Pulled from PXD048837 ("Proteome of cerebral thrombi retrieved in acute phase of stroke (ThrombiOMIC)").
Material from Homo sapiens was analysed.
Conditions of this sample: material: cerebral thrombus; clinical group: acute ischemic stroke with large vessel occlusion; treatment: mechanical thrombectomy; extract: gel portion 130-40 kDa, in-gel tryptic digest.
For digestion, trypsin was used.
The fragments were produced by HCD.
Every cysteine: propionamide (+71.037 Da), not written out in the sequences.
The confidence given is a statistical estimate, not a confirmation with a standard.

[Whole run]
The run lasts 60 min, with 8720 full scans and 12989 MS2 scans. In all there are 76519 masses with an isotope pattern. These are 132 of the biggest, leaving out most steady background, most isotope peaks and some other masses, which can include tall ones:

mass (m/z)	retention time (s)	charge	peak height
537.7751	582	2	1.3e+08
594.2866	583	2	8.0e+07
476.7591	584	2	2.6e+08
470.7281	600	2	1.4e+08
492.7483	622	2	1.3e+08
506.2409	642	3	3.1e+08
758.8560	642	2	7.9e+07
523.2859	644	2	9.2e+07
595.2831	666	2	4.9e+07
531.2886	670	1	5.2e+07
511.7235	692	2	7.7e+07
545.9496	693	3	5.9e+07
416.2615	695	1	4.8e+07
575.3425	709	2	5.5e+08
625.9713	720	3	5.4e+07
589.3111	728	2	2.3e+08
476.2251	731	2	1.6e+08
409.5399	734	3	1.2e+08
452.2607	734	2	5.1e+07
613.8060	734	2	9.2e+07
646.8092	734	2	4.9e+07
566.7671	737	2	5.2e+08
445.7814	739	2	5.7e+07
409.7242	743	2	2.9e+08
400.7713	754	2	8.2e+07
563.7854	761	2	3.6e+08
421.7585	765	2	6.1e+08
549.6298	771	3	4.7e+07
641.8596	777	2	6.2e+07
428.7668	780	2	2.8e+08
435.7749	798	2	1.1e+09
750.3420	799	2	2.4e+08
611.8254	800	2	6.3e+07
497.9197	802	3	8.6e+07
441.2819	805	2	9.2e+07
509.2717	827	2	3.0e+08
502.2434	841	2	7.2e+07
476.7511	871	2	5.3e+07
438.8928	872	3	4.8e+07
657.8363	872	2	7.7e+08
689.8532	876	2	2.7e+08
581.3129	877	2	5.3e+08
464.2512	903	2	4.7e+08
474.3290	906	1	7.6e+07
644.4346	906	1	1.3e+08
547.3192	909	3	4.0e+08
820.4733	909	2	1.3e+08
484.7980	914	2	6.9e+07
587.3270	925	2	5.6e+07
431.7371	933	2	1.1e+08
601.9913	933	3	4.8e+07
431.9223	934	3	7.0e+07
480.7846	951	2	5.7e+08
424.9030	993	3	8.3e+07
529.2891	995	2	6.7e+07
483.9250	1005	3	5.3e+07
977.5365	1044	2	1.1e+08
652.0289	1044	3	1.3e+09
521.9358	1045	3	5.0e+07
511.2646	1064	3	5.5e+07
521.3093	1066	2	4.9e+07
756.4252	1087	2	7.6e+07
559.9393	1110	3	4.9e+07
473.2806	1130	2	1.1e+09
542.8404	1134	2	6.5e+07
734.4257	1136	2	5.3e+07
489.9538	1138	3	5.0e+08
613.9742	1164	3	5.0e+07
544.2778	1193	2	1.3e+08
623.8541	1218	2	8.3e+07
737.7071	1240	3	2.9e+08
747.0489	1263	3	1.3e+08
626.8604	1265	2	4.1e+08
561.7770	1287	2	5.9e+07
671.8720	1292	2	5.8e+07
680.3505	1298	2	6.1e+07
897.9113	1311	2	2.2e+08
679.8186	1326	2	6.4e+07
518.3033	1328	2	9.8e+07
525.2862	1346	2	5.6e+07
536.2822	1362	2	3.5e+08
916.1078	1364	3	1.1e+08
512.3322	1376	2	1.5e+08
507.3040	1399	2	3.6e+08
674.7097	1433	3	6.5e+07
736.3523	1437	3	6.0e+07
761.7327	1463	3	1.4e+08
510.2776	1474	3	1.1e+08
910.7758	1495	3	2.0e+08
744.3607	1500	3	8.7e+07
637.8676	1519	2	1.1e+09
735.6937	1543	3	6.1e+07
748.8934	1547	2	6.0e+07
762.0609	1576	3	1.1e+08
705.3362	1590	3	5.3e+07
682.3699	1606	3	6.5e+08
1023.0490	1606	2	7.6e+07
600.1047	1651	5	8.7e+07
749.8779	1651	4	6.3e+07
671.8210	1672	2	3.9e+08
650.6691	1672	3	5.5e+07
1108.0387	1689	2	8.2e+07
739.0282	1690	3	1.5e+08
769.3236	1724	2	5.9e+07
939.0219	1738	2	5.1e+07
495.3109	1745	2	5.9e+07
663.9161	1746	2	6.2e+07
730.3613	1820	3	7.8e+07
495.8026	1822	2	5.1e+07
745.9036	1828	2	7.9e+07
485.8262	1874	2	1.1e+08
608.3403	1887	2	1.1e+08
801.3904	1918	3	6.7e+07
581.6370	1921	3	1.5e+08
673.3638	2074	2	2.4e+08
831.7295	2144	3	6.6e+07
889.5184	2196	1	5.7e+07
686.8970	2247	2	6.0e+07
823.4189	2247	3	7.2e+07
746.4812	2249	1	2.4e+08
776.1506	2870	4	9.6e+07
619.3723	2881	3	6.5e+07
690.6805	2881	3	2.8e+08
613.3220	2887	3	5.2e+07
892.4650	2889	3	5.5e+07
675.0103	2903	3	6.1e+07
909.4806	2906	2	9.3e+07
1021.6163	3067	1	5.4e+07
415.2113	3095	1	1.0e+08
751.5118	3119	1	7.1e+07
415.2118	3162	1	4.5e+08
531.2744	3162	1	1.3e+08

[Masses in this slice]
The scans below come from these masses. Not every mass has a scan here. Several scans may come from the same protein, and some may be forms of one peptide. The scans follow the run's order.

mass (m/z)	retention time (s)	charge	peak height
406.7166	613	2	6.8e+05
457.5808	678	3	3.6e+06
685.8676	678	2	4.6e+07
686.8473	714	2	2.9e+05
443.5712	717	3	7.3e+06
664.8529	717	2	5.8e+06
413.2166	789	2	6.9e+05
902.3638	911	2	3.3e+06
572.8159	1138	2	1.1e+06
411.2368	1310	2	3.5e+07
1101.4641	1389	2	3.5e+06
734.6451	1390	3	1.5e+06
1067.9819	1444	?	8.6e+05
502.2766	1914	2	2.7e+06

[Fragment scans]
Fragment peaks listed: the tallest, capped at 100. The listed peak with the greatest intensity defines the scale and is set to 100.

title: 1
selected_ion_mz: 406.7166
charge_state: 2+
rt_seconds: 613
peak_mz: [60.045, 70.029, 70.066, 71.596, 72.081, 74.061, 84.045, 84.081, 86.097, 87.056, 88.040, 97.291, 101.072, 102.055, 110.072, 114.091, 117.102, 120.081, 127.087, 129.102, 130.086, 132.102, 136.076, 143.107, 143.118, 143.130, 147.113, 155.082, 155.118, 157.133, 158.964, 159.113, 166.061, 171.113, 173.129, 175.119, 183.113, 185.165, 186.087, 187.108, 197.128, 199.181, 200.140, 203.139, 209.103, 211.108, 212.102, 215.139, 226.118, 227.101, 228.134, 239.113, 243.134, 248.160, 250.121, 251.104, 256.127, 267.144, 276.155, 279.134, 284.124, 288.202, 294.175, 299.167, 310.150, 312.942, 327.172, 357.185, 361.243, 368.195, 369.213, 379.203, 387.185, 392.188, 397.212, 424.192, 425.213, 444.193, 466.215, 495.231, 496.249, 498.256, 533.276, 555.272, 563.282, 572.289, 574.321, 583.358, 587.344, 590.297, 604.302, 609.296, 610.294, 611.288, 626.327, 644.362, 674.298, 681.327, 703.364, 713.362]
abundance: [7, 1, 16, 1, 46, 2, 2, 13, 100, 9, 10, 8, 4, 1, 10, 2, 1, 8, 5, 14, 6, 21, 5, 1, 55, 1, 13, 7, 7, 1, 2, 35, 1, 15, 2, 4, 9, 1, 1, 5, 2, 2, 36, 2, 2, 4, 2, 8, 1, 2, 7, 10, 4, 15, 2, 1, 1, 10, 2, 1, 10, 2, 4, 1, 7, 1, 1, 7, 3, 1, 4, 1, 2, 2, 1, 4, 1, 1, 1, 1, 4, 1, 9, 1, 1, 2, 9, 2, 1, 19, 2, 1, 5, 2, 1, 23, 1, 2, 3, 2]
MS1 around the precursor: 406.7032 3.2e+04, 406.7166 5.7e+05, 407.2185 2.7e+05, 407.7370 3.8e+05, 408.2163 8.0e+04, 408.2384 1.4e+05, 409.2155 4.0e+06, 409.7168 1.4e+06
Peak labels: 132.102 y1 +L | 203.139 y2 +A | 626.327 y6 | 187.108 b2 +SV | 425.213 b4 +TH | 496.249 b5 +A | 610.294 b6 +N | 681.327 b7 +A | 114.091 y1-H2O | 609.296 y6-NH3 | 60.045 a1 | 159.113 a2 | 310.150 int THA | 424.192 int THAN | 72.081 V immonium | 74.061 T immonium | 86.097 L/I immonium | 87.056 N immonium | 110.072 H immonium
Best hit: SVTHANAL - less likely

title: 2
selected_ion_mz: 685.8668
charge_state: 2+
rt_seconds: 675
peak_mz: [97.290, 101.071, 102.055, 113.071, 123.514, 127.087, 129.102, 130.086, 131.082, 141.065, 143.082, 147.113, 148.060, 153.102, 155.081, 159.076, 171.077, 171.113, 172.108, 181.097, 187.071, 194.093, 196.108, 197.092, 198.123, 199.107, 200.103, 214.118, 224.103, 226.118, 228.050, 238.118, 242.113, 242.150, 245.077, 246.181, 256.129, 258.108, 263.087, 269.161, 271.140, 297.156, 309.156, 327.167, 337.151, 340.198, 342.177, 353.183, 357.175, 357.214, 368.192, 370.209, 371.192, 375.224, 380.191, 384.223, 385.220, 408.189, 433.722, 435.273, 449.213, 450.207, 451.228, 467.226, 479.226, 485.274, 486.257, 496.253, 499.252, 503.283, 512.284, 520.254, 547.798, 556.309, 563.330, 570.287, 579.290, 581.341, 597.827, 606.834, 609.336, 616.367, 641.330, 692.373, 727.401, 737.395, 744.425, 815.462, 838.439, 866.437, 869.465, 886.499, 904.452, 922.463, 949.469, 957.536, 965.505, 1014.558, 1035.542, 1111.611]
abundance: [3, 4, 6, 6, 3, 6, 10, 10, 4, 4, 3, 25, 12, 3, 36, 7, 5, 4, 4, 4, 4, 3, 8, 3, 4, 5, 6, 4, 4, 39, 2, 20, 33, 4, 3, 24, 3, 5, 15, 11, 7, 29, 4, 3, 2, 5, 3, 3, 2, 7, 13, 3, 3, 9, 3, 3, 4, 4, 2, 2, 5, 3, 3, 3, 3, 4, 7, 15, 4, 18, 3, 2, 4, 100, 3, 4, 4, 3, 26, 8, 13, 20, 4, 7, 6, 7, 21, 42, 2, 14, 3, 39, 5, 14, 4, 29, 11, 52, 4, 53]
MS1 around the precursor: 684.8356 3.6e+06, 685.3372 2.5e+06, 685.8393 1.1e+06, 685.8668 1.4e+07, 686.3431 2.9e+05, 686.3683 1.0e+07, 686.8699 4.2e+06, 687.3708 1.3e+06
Peak labels: 147.113 y1 +K | 246.181 y2 +V | 375.224 y3 +E | 503.283 y4 +Q | 616.367 y5 +I | 744.425 y6 +Q | 815.462 y7 +A | 886.499 y8 +A | 957.536 y9 +A | 1014.558 y10 +G | 1111.611 y11 +P | 556.309 y11++ | 606.834 y12++ +T | 159.076 b2 +AS | 357.175 b4 +TP | 129.102 y1-H2O | 130.086 y1-NH3 | 357.214 y3-H2O | 485.274 y4-H2O | 486.257 y4-NH3 | 727.401 y6-NH3 | 869.465 y8-NH3 | 547.798 y11-NH3++ | 597.827 y12-H2O++ | 141.065 b2-H2O | 242.113 b3-H2O | 467.226 b6-H2O | 131.082 a2 | 127.087 int PG-CO | 143.082 int AA | 155.081 int PG | 171.113 int TP-CO | 172.108 int AQ-CO | 181.097 int TP-H2O | 199.107 int TP | 200.103 int AQ | 214.118 int AAA | 226.118 int PGA | 238.118 int TPG-H2O | 242.150 int QI | 256.129 int TPG | 258.108 int QE | 271.140 int AAQ | 297.156 int PGAA | 327.167 int TPGA | 342.177 int AAAQ | 353.183 int IQE-H2O | 368.192 int PGAAA | 370.209 int QIQ | 371.192 int IQE | 384.223 int AAQI | 496.253 int PGAAAQ | 499.252 int QIQE | 101.071 Q immonium | 102.055 E immonium
Best hit: ASTPGAAAQIQEVK - almost certain

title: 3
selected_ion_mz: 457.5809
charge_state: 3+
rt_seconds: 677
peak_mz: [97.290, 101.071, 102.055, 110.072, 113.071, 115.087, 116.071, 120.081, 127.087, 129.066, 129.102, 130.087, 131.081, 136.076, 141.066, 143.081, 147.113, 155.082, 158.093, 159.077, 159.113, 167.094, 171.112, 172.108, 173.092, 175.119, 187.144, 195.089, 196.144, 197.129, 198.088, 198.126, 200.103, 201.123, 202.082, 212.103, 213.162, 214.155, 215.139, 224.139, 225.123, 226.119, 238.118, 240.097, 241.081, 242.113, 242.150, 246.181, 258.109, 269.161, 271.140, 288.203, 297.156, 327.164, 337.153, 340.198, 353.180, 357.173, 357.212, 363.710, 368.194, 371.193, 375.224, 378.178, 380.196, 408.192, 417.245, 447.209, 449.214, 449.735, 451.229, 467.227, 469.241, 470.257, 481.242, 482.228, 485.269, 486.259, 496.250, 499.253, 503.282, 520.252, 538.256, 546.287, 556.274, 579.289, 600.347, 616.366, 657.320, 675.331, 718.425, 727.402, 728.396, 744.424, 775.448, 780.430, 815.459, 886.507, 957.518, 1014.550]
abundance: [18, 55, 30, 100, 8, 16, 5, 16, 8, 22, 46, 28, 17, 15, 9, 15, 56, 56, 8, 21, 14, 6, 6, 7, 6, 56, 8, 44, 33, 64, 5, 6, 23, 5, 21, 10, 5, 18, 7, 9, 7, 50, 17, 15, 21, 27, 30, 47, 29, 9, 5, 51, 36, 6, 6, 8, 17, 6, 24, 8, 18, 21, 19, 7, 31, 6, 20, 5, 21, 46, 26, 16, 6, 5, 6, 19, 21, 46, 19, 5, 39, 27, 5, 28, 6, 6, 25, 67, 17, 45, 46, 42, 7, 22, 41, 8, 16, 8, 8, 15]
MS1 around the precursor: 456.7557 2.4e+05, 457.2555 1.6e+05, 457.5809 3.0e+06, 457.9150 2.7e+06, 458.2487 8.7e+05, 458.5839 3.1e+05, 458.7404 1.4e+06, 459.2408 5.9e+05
Same neutral mass as scan 2, at another charge and at about the same time. The peaks in common include scan 2's y2, y3, y4, y5, y6, y7, y8 and y10.
Peak labels: 147.113 y1 +K | 246.181 y2 +V | 375.224 y3 +E | 503.282 y4 +Q | 616.366 y5 +I | 744.424 y6 +Q | 815.459 y7 +A | 886.507 y8 +A | 1014.550 y10 +GA | 159.077 b2 +AS | 357.173 b4 +TP | 556.274 b7 +GAA | 129.102 y1-H2O | 130.087 y1-NH3 | 357.212 y3-H2O | 485.269 y4-H2O | 486.259 y4-NH3 | 727.402 y6-NH3 | 363.710 y6-H2O++ | 141.066 b2-H2O | 242.113 b3-H2O | 467.227 b6-H2O | 538.256 b7-H2O | 131.081 a2 | 200.103 int GAA | 226.119 int PGA | 271.140 int AAQ | 297.156 int PGAA | 327.164 int TPGA | 353.180 int IQE-H2O | 368.194 int PGAAA | 371.193 int IQE | 470.257 int IQEV | 496.250 int PGAAAQ | 499.253 int QIQE | 101.071 Q immonium | 102.055 E immonium
Best hit: ASTPGAAAQIQEVK - almost certain

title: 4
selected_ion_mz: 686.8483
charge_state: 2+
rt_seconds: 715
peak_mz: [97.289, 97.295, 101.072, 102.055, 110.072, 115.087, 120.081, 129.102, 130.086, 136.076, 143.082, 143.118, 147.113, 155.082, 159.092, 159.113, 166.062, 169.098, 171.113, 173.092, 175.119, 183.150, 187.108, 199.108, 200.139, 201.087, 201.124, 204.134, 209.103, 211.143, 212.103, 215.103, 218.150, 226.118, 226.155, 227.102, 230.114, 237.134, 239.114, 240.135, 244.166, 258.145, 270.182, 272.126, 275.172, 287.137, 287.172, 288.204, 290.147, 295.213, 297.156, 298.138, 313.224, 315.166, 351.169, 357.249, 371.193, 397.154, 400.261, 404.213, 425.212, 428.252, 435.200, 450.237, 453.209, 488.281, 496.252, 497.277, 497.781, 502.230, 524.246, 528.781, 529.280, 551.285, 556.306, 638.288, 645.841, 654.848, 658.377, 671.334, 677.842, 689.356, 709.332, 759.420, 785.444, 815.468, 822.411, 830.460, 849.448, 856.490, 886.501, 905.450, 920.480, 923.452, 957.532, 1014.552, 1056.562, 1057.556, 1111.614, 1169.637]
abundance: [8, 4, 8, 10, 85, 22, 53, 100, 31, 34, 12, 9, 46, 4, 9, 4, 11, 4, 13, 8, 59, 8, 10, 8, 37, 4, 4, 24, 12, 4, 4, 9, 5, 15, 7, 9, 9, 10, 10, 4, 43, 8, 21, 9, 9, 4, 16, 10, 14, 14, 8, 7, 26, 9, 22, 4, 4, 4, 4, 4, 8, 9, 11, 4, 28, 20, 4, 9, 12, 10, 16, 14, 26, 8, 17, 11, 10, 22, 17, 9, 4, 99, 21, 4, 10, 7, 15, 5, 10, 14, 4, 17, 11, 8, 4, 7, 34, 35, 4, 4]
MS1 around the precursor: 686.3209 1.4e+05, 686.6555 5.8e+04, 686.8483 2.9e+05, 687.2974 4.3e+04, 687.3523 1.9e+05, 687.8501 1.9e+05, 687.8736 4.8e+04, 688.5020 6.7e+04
Peak labels: 147.113 y1 +K | 204.134 y2 +G | 351.169 y3 +M(ox) | 450.237 y4 +V | 551.285 y5 +T | 849.448 y8 +NAL | 920.480 y9 +A | 529.280 y10++ +H | 215.103 b2 +S(fo)V | 453.209 b4 +TH | 524.246 b5 +A | 638.288 b6 +N | 709.332 b7 +A | 822.411 b8 +L | 923.452 b9 +T | 129.102 y1-H2O | 130.086 y1-NH3 | 287.172 y3-CH4SO | 856.490 y9-CH4SO | 497.277 y10-CH4SO++ | 298.138 b3-H2O | 435.200 b4-H2O | 905.450 b9-H2O | 187.108 a2 | 425.212 a4 | 496.252 a5 | 654.848 precursor-CH4SO++ | 677.842 precursor-H2O++ | 110.072 H immonium
Best hit: S(fo)VTHANALTVM(ox)GK - about even; alternatively (fo)-SVTHANALTVM(ox)GK - less likely; alternatively SVT(fo)HANALTVM(ox)GK - less likely

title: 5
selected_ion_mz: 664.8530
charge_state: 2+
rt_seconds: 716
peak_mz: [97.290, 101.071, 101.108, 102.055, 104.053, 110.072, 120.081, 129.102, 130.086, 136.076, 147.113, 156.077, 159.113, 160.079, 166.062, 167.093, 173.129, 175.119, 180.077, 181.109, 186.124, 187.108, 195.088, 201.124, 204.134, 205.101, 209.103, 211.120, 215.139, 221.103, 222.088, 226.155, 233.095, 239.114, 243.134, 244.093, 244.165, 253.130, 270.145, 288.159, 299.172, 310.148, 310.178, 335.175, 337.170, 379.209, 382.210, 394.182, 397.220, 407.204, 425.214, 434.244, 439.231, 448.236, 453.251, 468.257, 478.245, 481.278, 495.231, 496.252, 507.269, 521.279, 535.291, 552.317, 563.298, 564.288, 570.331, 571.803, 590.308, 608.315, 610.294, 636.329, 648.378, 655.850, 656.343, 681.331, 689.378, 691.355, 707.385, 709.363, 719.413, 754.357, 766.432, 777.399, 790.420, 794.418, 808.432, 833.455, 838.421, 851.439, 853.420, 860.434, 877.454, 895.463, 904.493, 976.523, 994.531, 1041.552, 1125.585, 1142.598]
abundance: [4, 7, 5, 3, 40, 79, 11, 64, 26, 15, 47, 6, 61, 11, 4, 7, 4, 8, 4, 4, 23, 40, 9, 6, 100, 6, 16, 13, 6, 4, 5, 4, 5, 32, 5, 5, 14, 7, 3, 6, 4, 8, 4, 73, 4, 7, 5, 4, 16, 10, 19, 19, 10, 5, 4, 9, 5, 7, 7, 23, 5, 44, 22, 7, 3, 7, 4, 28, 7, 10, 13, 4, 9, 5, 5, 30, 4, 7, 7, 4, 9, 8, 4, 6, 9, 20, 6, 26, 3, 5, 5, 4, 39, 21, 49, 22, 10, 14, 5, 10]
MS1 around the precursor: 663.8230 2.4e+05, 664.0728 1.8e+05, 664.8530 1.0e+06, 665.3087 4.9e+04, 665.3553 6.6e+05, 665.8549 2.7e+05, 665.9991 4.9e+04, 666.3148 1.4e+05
Peak labels: 147.113 y1 +K | 204.134 y2 +G | 335.175 y3 +M | 434.244 y4 +V | 535.291 y5 +T | 648.378 y6 +L | 719.413 y7 +A | 833.455 y8 +N | 904.493 y9 +A | 1041.552 y10 +H | 521.279 y10++ | 1142.598 y11 +T | 571.803 y11++ | 187.108 b2 +SV | 288.159 b3 +T | 425.214 b4 +H | 496.252 b5 +A | 610.294 b6 +N | 681.331 b7 +A | 794.418 b8 +L | 895.463 b9 +T | 448.236 b9++ | 994.531 b10 +V | 129.102 y1-H2O | 130.086 y1-NH3 | 186.124 y2-H2O | 270.145 b3-H2O | 407.204 b4-H2O | 478.245 b5-H2O | 877.454 b9-H2O | 439.231 b9-H2O++ | 976.523 b10-H2O | 159.113 a2 | 397.220 a4 | 468.257 a5 | 655.850 precursor-H2O++ | 656.343 precursor-NH3++ | 173.129 int VT-CO | 181.109 int HA-CO | 201.124 int VT | 209.103 int HA | 211.120 int TH-CO | 215.139 int LT | 221.103 int TH-H2O | 239.114 int TH | 299.172 int NAL | 394.182 int HANA | 101.108 K immonium | 104.053 M immonium | 110.072 H immonium
Best hit: SVTHANALTVMGK - almost certain

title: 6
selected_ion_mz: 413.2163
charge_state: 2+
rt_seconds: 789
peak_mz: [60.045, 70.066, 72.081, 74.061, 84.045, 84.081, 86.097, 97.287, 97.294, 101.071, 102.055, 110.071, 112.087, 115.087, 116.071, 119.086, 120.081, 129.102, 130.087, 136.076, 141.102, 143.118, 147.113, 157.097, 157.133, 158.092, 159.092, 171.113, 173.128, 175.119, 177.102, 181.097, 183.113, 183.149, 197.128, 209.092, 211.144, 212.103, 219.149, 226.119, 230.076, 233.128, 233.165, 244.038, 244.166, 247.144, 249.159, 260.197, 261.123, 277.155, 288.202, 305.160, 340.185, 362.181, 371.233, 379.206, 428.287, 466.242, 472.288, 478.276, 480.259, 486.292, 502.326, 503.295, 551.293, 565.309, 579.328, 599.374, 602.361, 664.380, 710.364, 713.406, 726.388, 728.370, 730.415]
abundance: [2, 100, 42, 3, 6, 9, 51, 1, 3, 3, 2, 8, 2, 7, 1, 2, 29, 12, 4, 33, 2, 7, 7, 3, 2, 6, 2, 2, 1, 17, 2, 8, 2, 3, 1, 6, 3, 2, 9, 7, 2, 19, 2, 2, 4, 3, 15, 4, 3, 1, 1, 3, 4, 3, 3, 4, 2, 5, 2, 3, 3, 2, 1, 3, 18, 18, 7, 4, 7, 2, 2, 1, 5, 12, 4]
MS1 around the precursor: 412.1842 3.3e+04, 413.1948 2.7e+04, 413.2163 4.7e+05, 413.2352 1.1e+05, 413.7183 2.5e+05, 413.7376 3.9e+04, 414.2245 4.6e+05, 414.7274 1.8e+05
Peak labels: 175.119 y1 +R | 379.206 y3 +GF | 478.276 y4 +V | 565.309 y5 +S | 728.370 y6 +Y | 261.123 b2 +PY | 158.092 y1-NH3 | 305.160 y2-NH3 | 362.181 y3-NH3 | 710.364 y6-H2O | 233.128 a2 | 129.102 int VG-CO | 157.097 int VG | 60.045 S immonium | 70.066 P immonium | 72.081 V immonium | 112.087 R-NH3 immonium | 120.081 F immonium | 136.076 Y immonium
Best hit: PYSVGFR - almost certain

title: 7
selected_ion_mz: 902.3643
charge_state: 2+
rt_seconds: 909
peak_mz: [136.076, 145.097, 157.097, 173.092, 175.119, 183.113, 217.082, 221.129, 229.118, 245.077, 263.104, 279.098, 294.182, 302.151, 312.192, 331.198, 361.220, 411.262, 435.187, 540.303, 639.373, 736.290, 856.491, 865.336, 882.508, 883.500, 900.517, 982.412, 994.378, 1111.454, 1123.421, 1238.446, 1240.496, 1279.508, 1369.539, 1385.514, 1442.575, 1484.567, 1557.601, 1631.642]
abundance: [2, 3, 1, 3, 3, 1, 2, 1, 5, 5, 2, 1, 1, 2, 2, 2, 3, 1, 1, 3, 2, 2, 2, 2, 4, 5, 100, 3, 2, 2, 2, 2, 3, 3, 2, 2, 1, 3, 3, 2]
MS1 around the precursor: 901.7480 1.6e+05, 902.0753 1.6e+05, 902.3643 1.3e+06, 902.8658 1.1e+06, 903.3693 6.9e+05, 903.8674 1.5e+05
Peak labels: 982.412 y8 | 1111.454 y9 +E | 1240.496 y10 +E | 1369.539 y11 +E | 1484.567 y12 +D | 1631.642 y13 +F | 173.092 b2 +AT | 435.187 b4 +FD | 1279.508 b11 | 1442.575 b12 +Y | 1557.601 b13 +D | 229.118 y2-H2O | 302.151 b3-H2O | 145.097 a2 | 136.076 Y immonium
Best hit: ATFDEEEGRDEYDEV - almost certain

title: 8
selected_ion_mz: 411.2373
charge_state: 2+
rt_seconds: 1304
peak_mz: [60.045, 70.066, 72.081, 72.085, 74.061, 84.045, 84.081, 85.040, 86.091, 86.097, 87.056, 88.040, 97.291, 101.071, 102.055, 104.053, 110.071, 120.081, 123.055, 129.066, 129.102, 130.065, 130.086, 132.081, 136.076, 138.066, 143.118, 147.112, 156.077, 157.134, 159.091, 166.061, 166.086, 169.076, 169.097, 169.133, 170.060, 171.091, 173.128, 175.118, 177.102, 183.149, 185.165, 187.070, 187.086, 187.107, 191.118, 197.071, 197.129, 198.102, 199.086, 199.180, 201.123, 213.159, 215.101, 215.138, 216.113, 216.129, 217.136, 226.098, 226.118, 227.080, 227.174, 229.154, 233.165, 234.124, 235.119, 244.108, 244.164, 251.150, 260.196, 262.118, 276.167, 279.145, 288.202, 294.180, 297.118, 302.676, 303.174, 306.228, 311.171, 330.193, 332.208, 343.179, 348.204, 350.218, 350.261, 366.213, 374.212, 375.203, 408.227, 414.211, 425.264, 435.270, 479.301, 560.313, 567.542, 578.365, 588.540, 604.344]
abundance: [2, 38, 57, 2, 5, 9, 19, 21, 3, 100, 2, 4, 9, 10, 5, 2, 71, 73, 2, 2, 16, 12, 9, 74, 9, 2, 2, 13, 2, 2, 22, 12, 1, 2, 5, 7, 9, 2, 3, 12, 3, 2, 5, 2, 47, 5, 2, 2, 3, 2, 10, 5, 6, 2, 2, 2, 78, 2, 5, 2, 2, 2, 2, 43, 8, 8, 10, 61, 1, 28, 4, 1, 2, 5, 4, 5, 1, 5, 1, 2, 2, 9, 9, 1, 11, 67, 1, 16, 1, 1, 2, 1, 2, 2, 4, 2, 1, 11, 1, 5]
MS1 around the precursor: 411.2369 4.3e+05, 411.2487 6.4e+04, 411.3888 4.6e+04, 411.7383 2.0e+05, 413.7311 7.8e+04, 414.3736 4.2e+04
Peak labels: no ion series assigned
Best hit: unassigned

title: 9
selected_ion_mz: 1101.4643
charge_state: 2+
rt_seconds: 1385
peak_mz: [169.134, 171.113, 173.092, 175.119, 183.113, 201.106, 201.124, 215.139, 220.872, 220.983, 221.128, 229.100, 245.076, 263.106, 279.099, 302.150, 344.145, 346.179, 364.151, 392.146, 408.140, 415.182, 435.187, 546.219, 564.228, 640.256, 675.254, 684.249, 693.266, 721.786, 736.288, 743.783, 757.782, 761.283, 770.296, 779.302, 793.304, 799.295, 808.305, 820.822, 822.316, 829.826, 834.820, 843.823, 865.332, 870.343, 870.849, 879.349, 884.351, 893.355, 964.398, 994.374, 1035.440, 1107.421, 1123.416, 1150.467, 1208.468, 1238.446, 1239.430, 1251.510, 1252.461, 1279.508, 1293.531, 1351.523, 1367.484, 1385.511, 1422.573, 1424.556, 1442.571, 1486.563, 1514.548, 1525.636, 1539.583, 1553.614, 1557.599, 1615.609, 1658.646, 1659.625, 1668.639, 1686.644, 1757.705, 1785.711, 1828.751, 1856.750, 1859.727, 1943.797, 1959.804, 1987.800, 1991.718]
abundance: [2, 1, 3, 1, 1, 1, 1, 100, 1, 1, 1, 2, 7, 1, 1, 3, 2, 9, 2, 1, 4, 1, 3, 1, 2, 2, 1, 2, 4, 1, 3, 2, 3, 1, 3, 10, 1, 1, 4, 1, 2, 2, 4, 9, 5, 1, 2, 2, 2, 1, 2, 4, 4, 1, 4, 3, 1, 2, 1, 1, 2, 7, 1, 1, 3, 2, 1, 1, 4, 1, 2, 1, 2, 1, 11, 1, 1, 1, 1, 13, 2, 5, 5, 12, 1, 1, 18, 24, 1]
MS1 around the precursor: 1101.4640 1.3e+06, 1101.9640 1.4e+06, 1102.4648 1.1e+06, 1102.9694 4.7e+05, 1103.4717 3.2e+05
Compared with scan 7, this peptide measures about 398.20 Da heavier. Shared peaks include scan 7's b2, b4, b11, b12 and b13.
Peak labels: 215.139 y2 +PV | 346.179 y3 +M | 173.092 b2 +AT | 435.187 b4 +FD | 564.228 b5 +E | 693.266 b6 +E | 822.316 b7 +E | 1035.440 b9 +GR | 1150.467 b10 +D | 1279.508 b11 +E | 640.256 b11++ | 1442.571 b12 +Y | 721.786 b12++ | 1557.599 b13 +D | 779.302 b13++ | 1686.644 b14 +E | 843.823 b14++ | 1785.711 b15 +V | 893.355 b15++ | 1856.750 b16 +A | 1987.800 b17 +M | 302.150 b3-H2O | 546.219 b5-H2O | 675.254 b6-H2O | 1424.556 b12-H2O | 1539.583 b13-H2O | 770.296 b13-H2O++ | 1668.639 b14-H2O | 834.820 b14-H2O++ | 884.351 b15-H2O++ | 1251.510 a11 | 1658.646 a14 | 1757.705 a15 | 1828.751 a16 | 1959.804 a17 | 171.113 int VA | 201.106 int MP-CO | 229.100 int MP | 245.076 int DE | 279.099 int YD | 344.145 int DEV | 364.151 int TFD | 392.146 int FDE | 408.140 int DEY | 415.182 int DEVA
Best hit: ATFDEEEGRDEYDEVAMPV - almost certain

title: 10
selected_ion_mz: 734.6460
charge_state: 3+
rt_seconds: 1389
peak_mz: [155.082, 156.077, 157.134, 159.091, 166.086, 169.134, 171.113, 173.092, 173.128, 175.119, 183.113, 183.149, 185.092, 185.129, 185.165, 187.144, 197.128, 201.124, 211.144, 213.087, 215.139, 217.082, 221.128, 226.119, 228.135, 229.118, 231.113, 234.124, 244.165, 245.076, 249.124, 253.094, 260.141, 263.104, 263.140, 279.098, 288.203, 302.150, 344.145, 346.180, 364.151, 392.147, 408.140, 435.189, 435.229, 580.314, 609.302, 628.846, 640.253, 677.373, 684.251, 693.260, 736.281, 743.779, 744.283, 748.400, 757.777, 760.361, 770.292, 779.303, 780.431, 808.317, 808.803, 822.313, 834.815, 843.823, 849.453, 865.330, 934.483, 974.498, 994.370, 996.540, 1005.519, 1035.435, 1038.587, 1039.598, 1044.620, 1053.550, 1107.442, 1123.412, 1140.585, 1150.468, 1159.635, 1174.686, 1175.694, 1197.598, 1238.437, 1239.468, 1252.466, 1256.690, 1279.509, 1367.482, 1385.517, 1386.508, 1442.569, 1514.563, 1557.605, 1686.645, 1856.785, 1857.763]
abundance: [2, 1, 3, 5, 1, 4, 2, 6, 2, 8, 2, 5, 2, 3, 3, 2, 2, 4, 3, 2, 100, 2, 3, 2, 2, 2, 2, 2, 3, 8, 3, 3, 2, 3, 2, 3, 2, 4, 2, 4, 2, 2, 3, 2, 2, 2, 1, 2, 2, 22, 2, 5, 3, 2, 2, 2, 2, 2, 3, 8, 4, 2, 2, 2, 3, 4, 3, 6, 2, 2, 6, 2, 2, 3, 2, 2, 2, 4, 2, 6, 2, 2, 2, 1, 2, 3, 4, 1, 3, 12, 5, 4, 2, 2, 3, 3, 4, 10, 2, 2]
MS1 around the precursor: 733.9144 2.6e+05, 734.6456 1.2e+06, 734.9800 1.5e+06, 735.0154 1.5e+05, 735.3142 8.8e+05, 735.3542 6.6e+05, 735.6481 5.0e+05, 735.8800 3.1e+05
The same neutral mass as scan 9, at another charge and at about the same time. Recurring here: scan 9's b11++, b12, b13, b13++, b14, b14++, y2 and y3.
Peak labels: 215.139 y2 +PV | 346.180 y3 +M | 760.361 y7 | 173.092 b2 +AT | 435.189 b4 +FD | 822.313 b7 +EEE | 1035.435 b9 +GR | 1150.468 b10 +D | 1279.509 b11 +E | 640.253 b11++ | 1442.569 b12 +Y | 1557.605 b13 +D | 779.303 b13++ | 1686.645 b14 +E | 843.823 b14++ | 197.128 y2-H2O | 155.082 b2-H2O | 302.150 b3-H2O | 770.292 b13-H2O++ | 834.815 b14-H2O++ | 171.113 int VA | 201.124 int EV-CO | 217.082 int DE-CO | 221.128 int TF-CO | 229.118 int EV | 231.113 int TF-H2O | 245.076 int DE | 249.124 int TF | 263.104 int FD | 279.098 int YD | 344.145 int DEV | 364.151 int TFD | 392.147 int FDE | 408.140 int DEY
Best hit: ATFDEEEGRDEYDEVAMPV - almost certain

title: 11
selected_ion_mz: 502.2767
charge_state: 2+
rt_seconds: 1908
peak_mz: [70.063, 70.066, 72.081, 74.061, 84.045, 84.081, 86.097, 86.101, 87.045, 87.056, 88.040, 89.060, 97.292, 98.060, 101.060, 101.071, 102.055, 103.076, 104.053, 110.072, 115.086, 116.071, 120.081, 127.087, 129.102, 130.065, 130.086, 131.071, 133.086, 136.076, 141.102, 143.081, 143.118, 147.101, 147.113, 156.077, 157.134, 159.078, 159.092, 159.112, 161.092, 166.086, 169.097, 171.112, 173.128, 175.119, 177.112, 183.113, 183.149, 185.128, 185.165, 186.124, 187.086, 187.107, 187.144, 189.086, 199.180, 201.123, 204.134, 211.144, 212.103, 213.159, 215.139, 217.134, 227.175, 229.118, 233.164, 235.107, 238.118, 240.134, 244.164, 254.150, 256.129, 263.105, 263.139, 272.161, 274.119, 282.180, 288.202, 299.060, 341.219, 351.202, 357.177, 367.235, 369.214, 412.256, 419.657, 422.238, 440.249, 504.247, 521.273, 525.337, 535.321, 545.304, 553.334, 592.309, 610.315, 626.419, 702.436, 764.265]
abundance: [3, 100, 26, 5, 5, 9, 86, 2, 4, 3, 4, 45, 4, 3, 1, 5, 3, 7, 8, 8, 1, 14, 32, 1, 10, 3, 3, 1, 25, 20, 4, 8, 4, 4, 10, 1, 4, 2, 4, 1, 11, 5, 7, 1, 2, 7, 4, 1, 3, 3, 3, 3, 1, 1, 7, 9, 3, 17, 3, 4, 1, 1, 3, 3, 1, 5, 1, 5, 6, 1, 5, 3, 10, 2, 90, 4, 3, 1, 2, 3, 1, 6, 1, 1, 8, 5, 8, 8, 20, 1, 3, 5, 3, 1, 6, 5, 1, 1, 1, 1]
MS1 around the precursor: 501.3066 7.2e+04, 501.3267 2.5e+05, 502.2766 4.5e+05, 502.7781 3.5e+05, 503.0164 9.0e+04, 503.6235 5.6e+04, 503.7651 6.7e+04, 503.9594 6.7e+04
Peak labels: no ion series assigned
Best hit: no reliable match

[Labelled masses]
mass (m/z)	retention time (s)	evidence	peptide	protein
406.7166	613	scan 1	SVTHANAL (only a guess)	SLC4A1 (or a close relative), if the peptide is right
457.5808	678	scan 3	ASTPGAAAQIQEVK	SLC4A1
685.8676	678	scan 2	ASTPGAAAQIQEVK	SLC4A1
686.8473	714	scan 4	S(fo)VTHANALTVM(ox)GK (site uncertain)	SLC4A1
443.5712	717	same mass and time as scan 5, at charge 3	SVTHANALTVMGK	SLC4A1
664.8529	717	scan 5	SVTHANALTVMGK	SLC4A1
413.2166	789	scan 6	PYSVGFR	ANK1
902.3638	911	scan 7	ATFDEEEGRDEYDEV	SLC4A1
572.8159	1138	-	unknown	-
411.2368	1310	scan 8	unknown	-
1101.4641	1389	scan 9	ATFDEEEGRDEYDEVAMPV	SLC4A1
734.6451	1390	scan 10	ATFDEEEGRDEYDEVAMPV	SLC4A1
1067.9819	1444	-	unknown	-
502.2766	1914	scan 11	unknown	-

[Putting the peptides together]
- Scans 2, 3, 4, 5, 7, 9 and 10: 4 peptides of Band 3 anion transport protein (SLC4A1, P02730). These scans cover residues 731-757 and 893-911 of its 911 residues. Scan 1 may belong here too.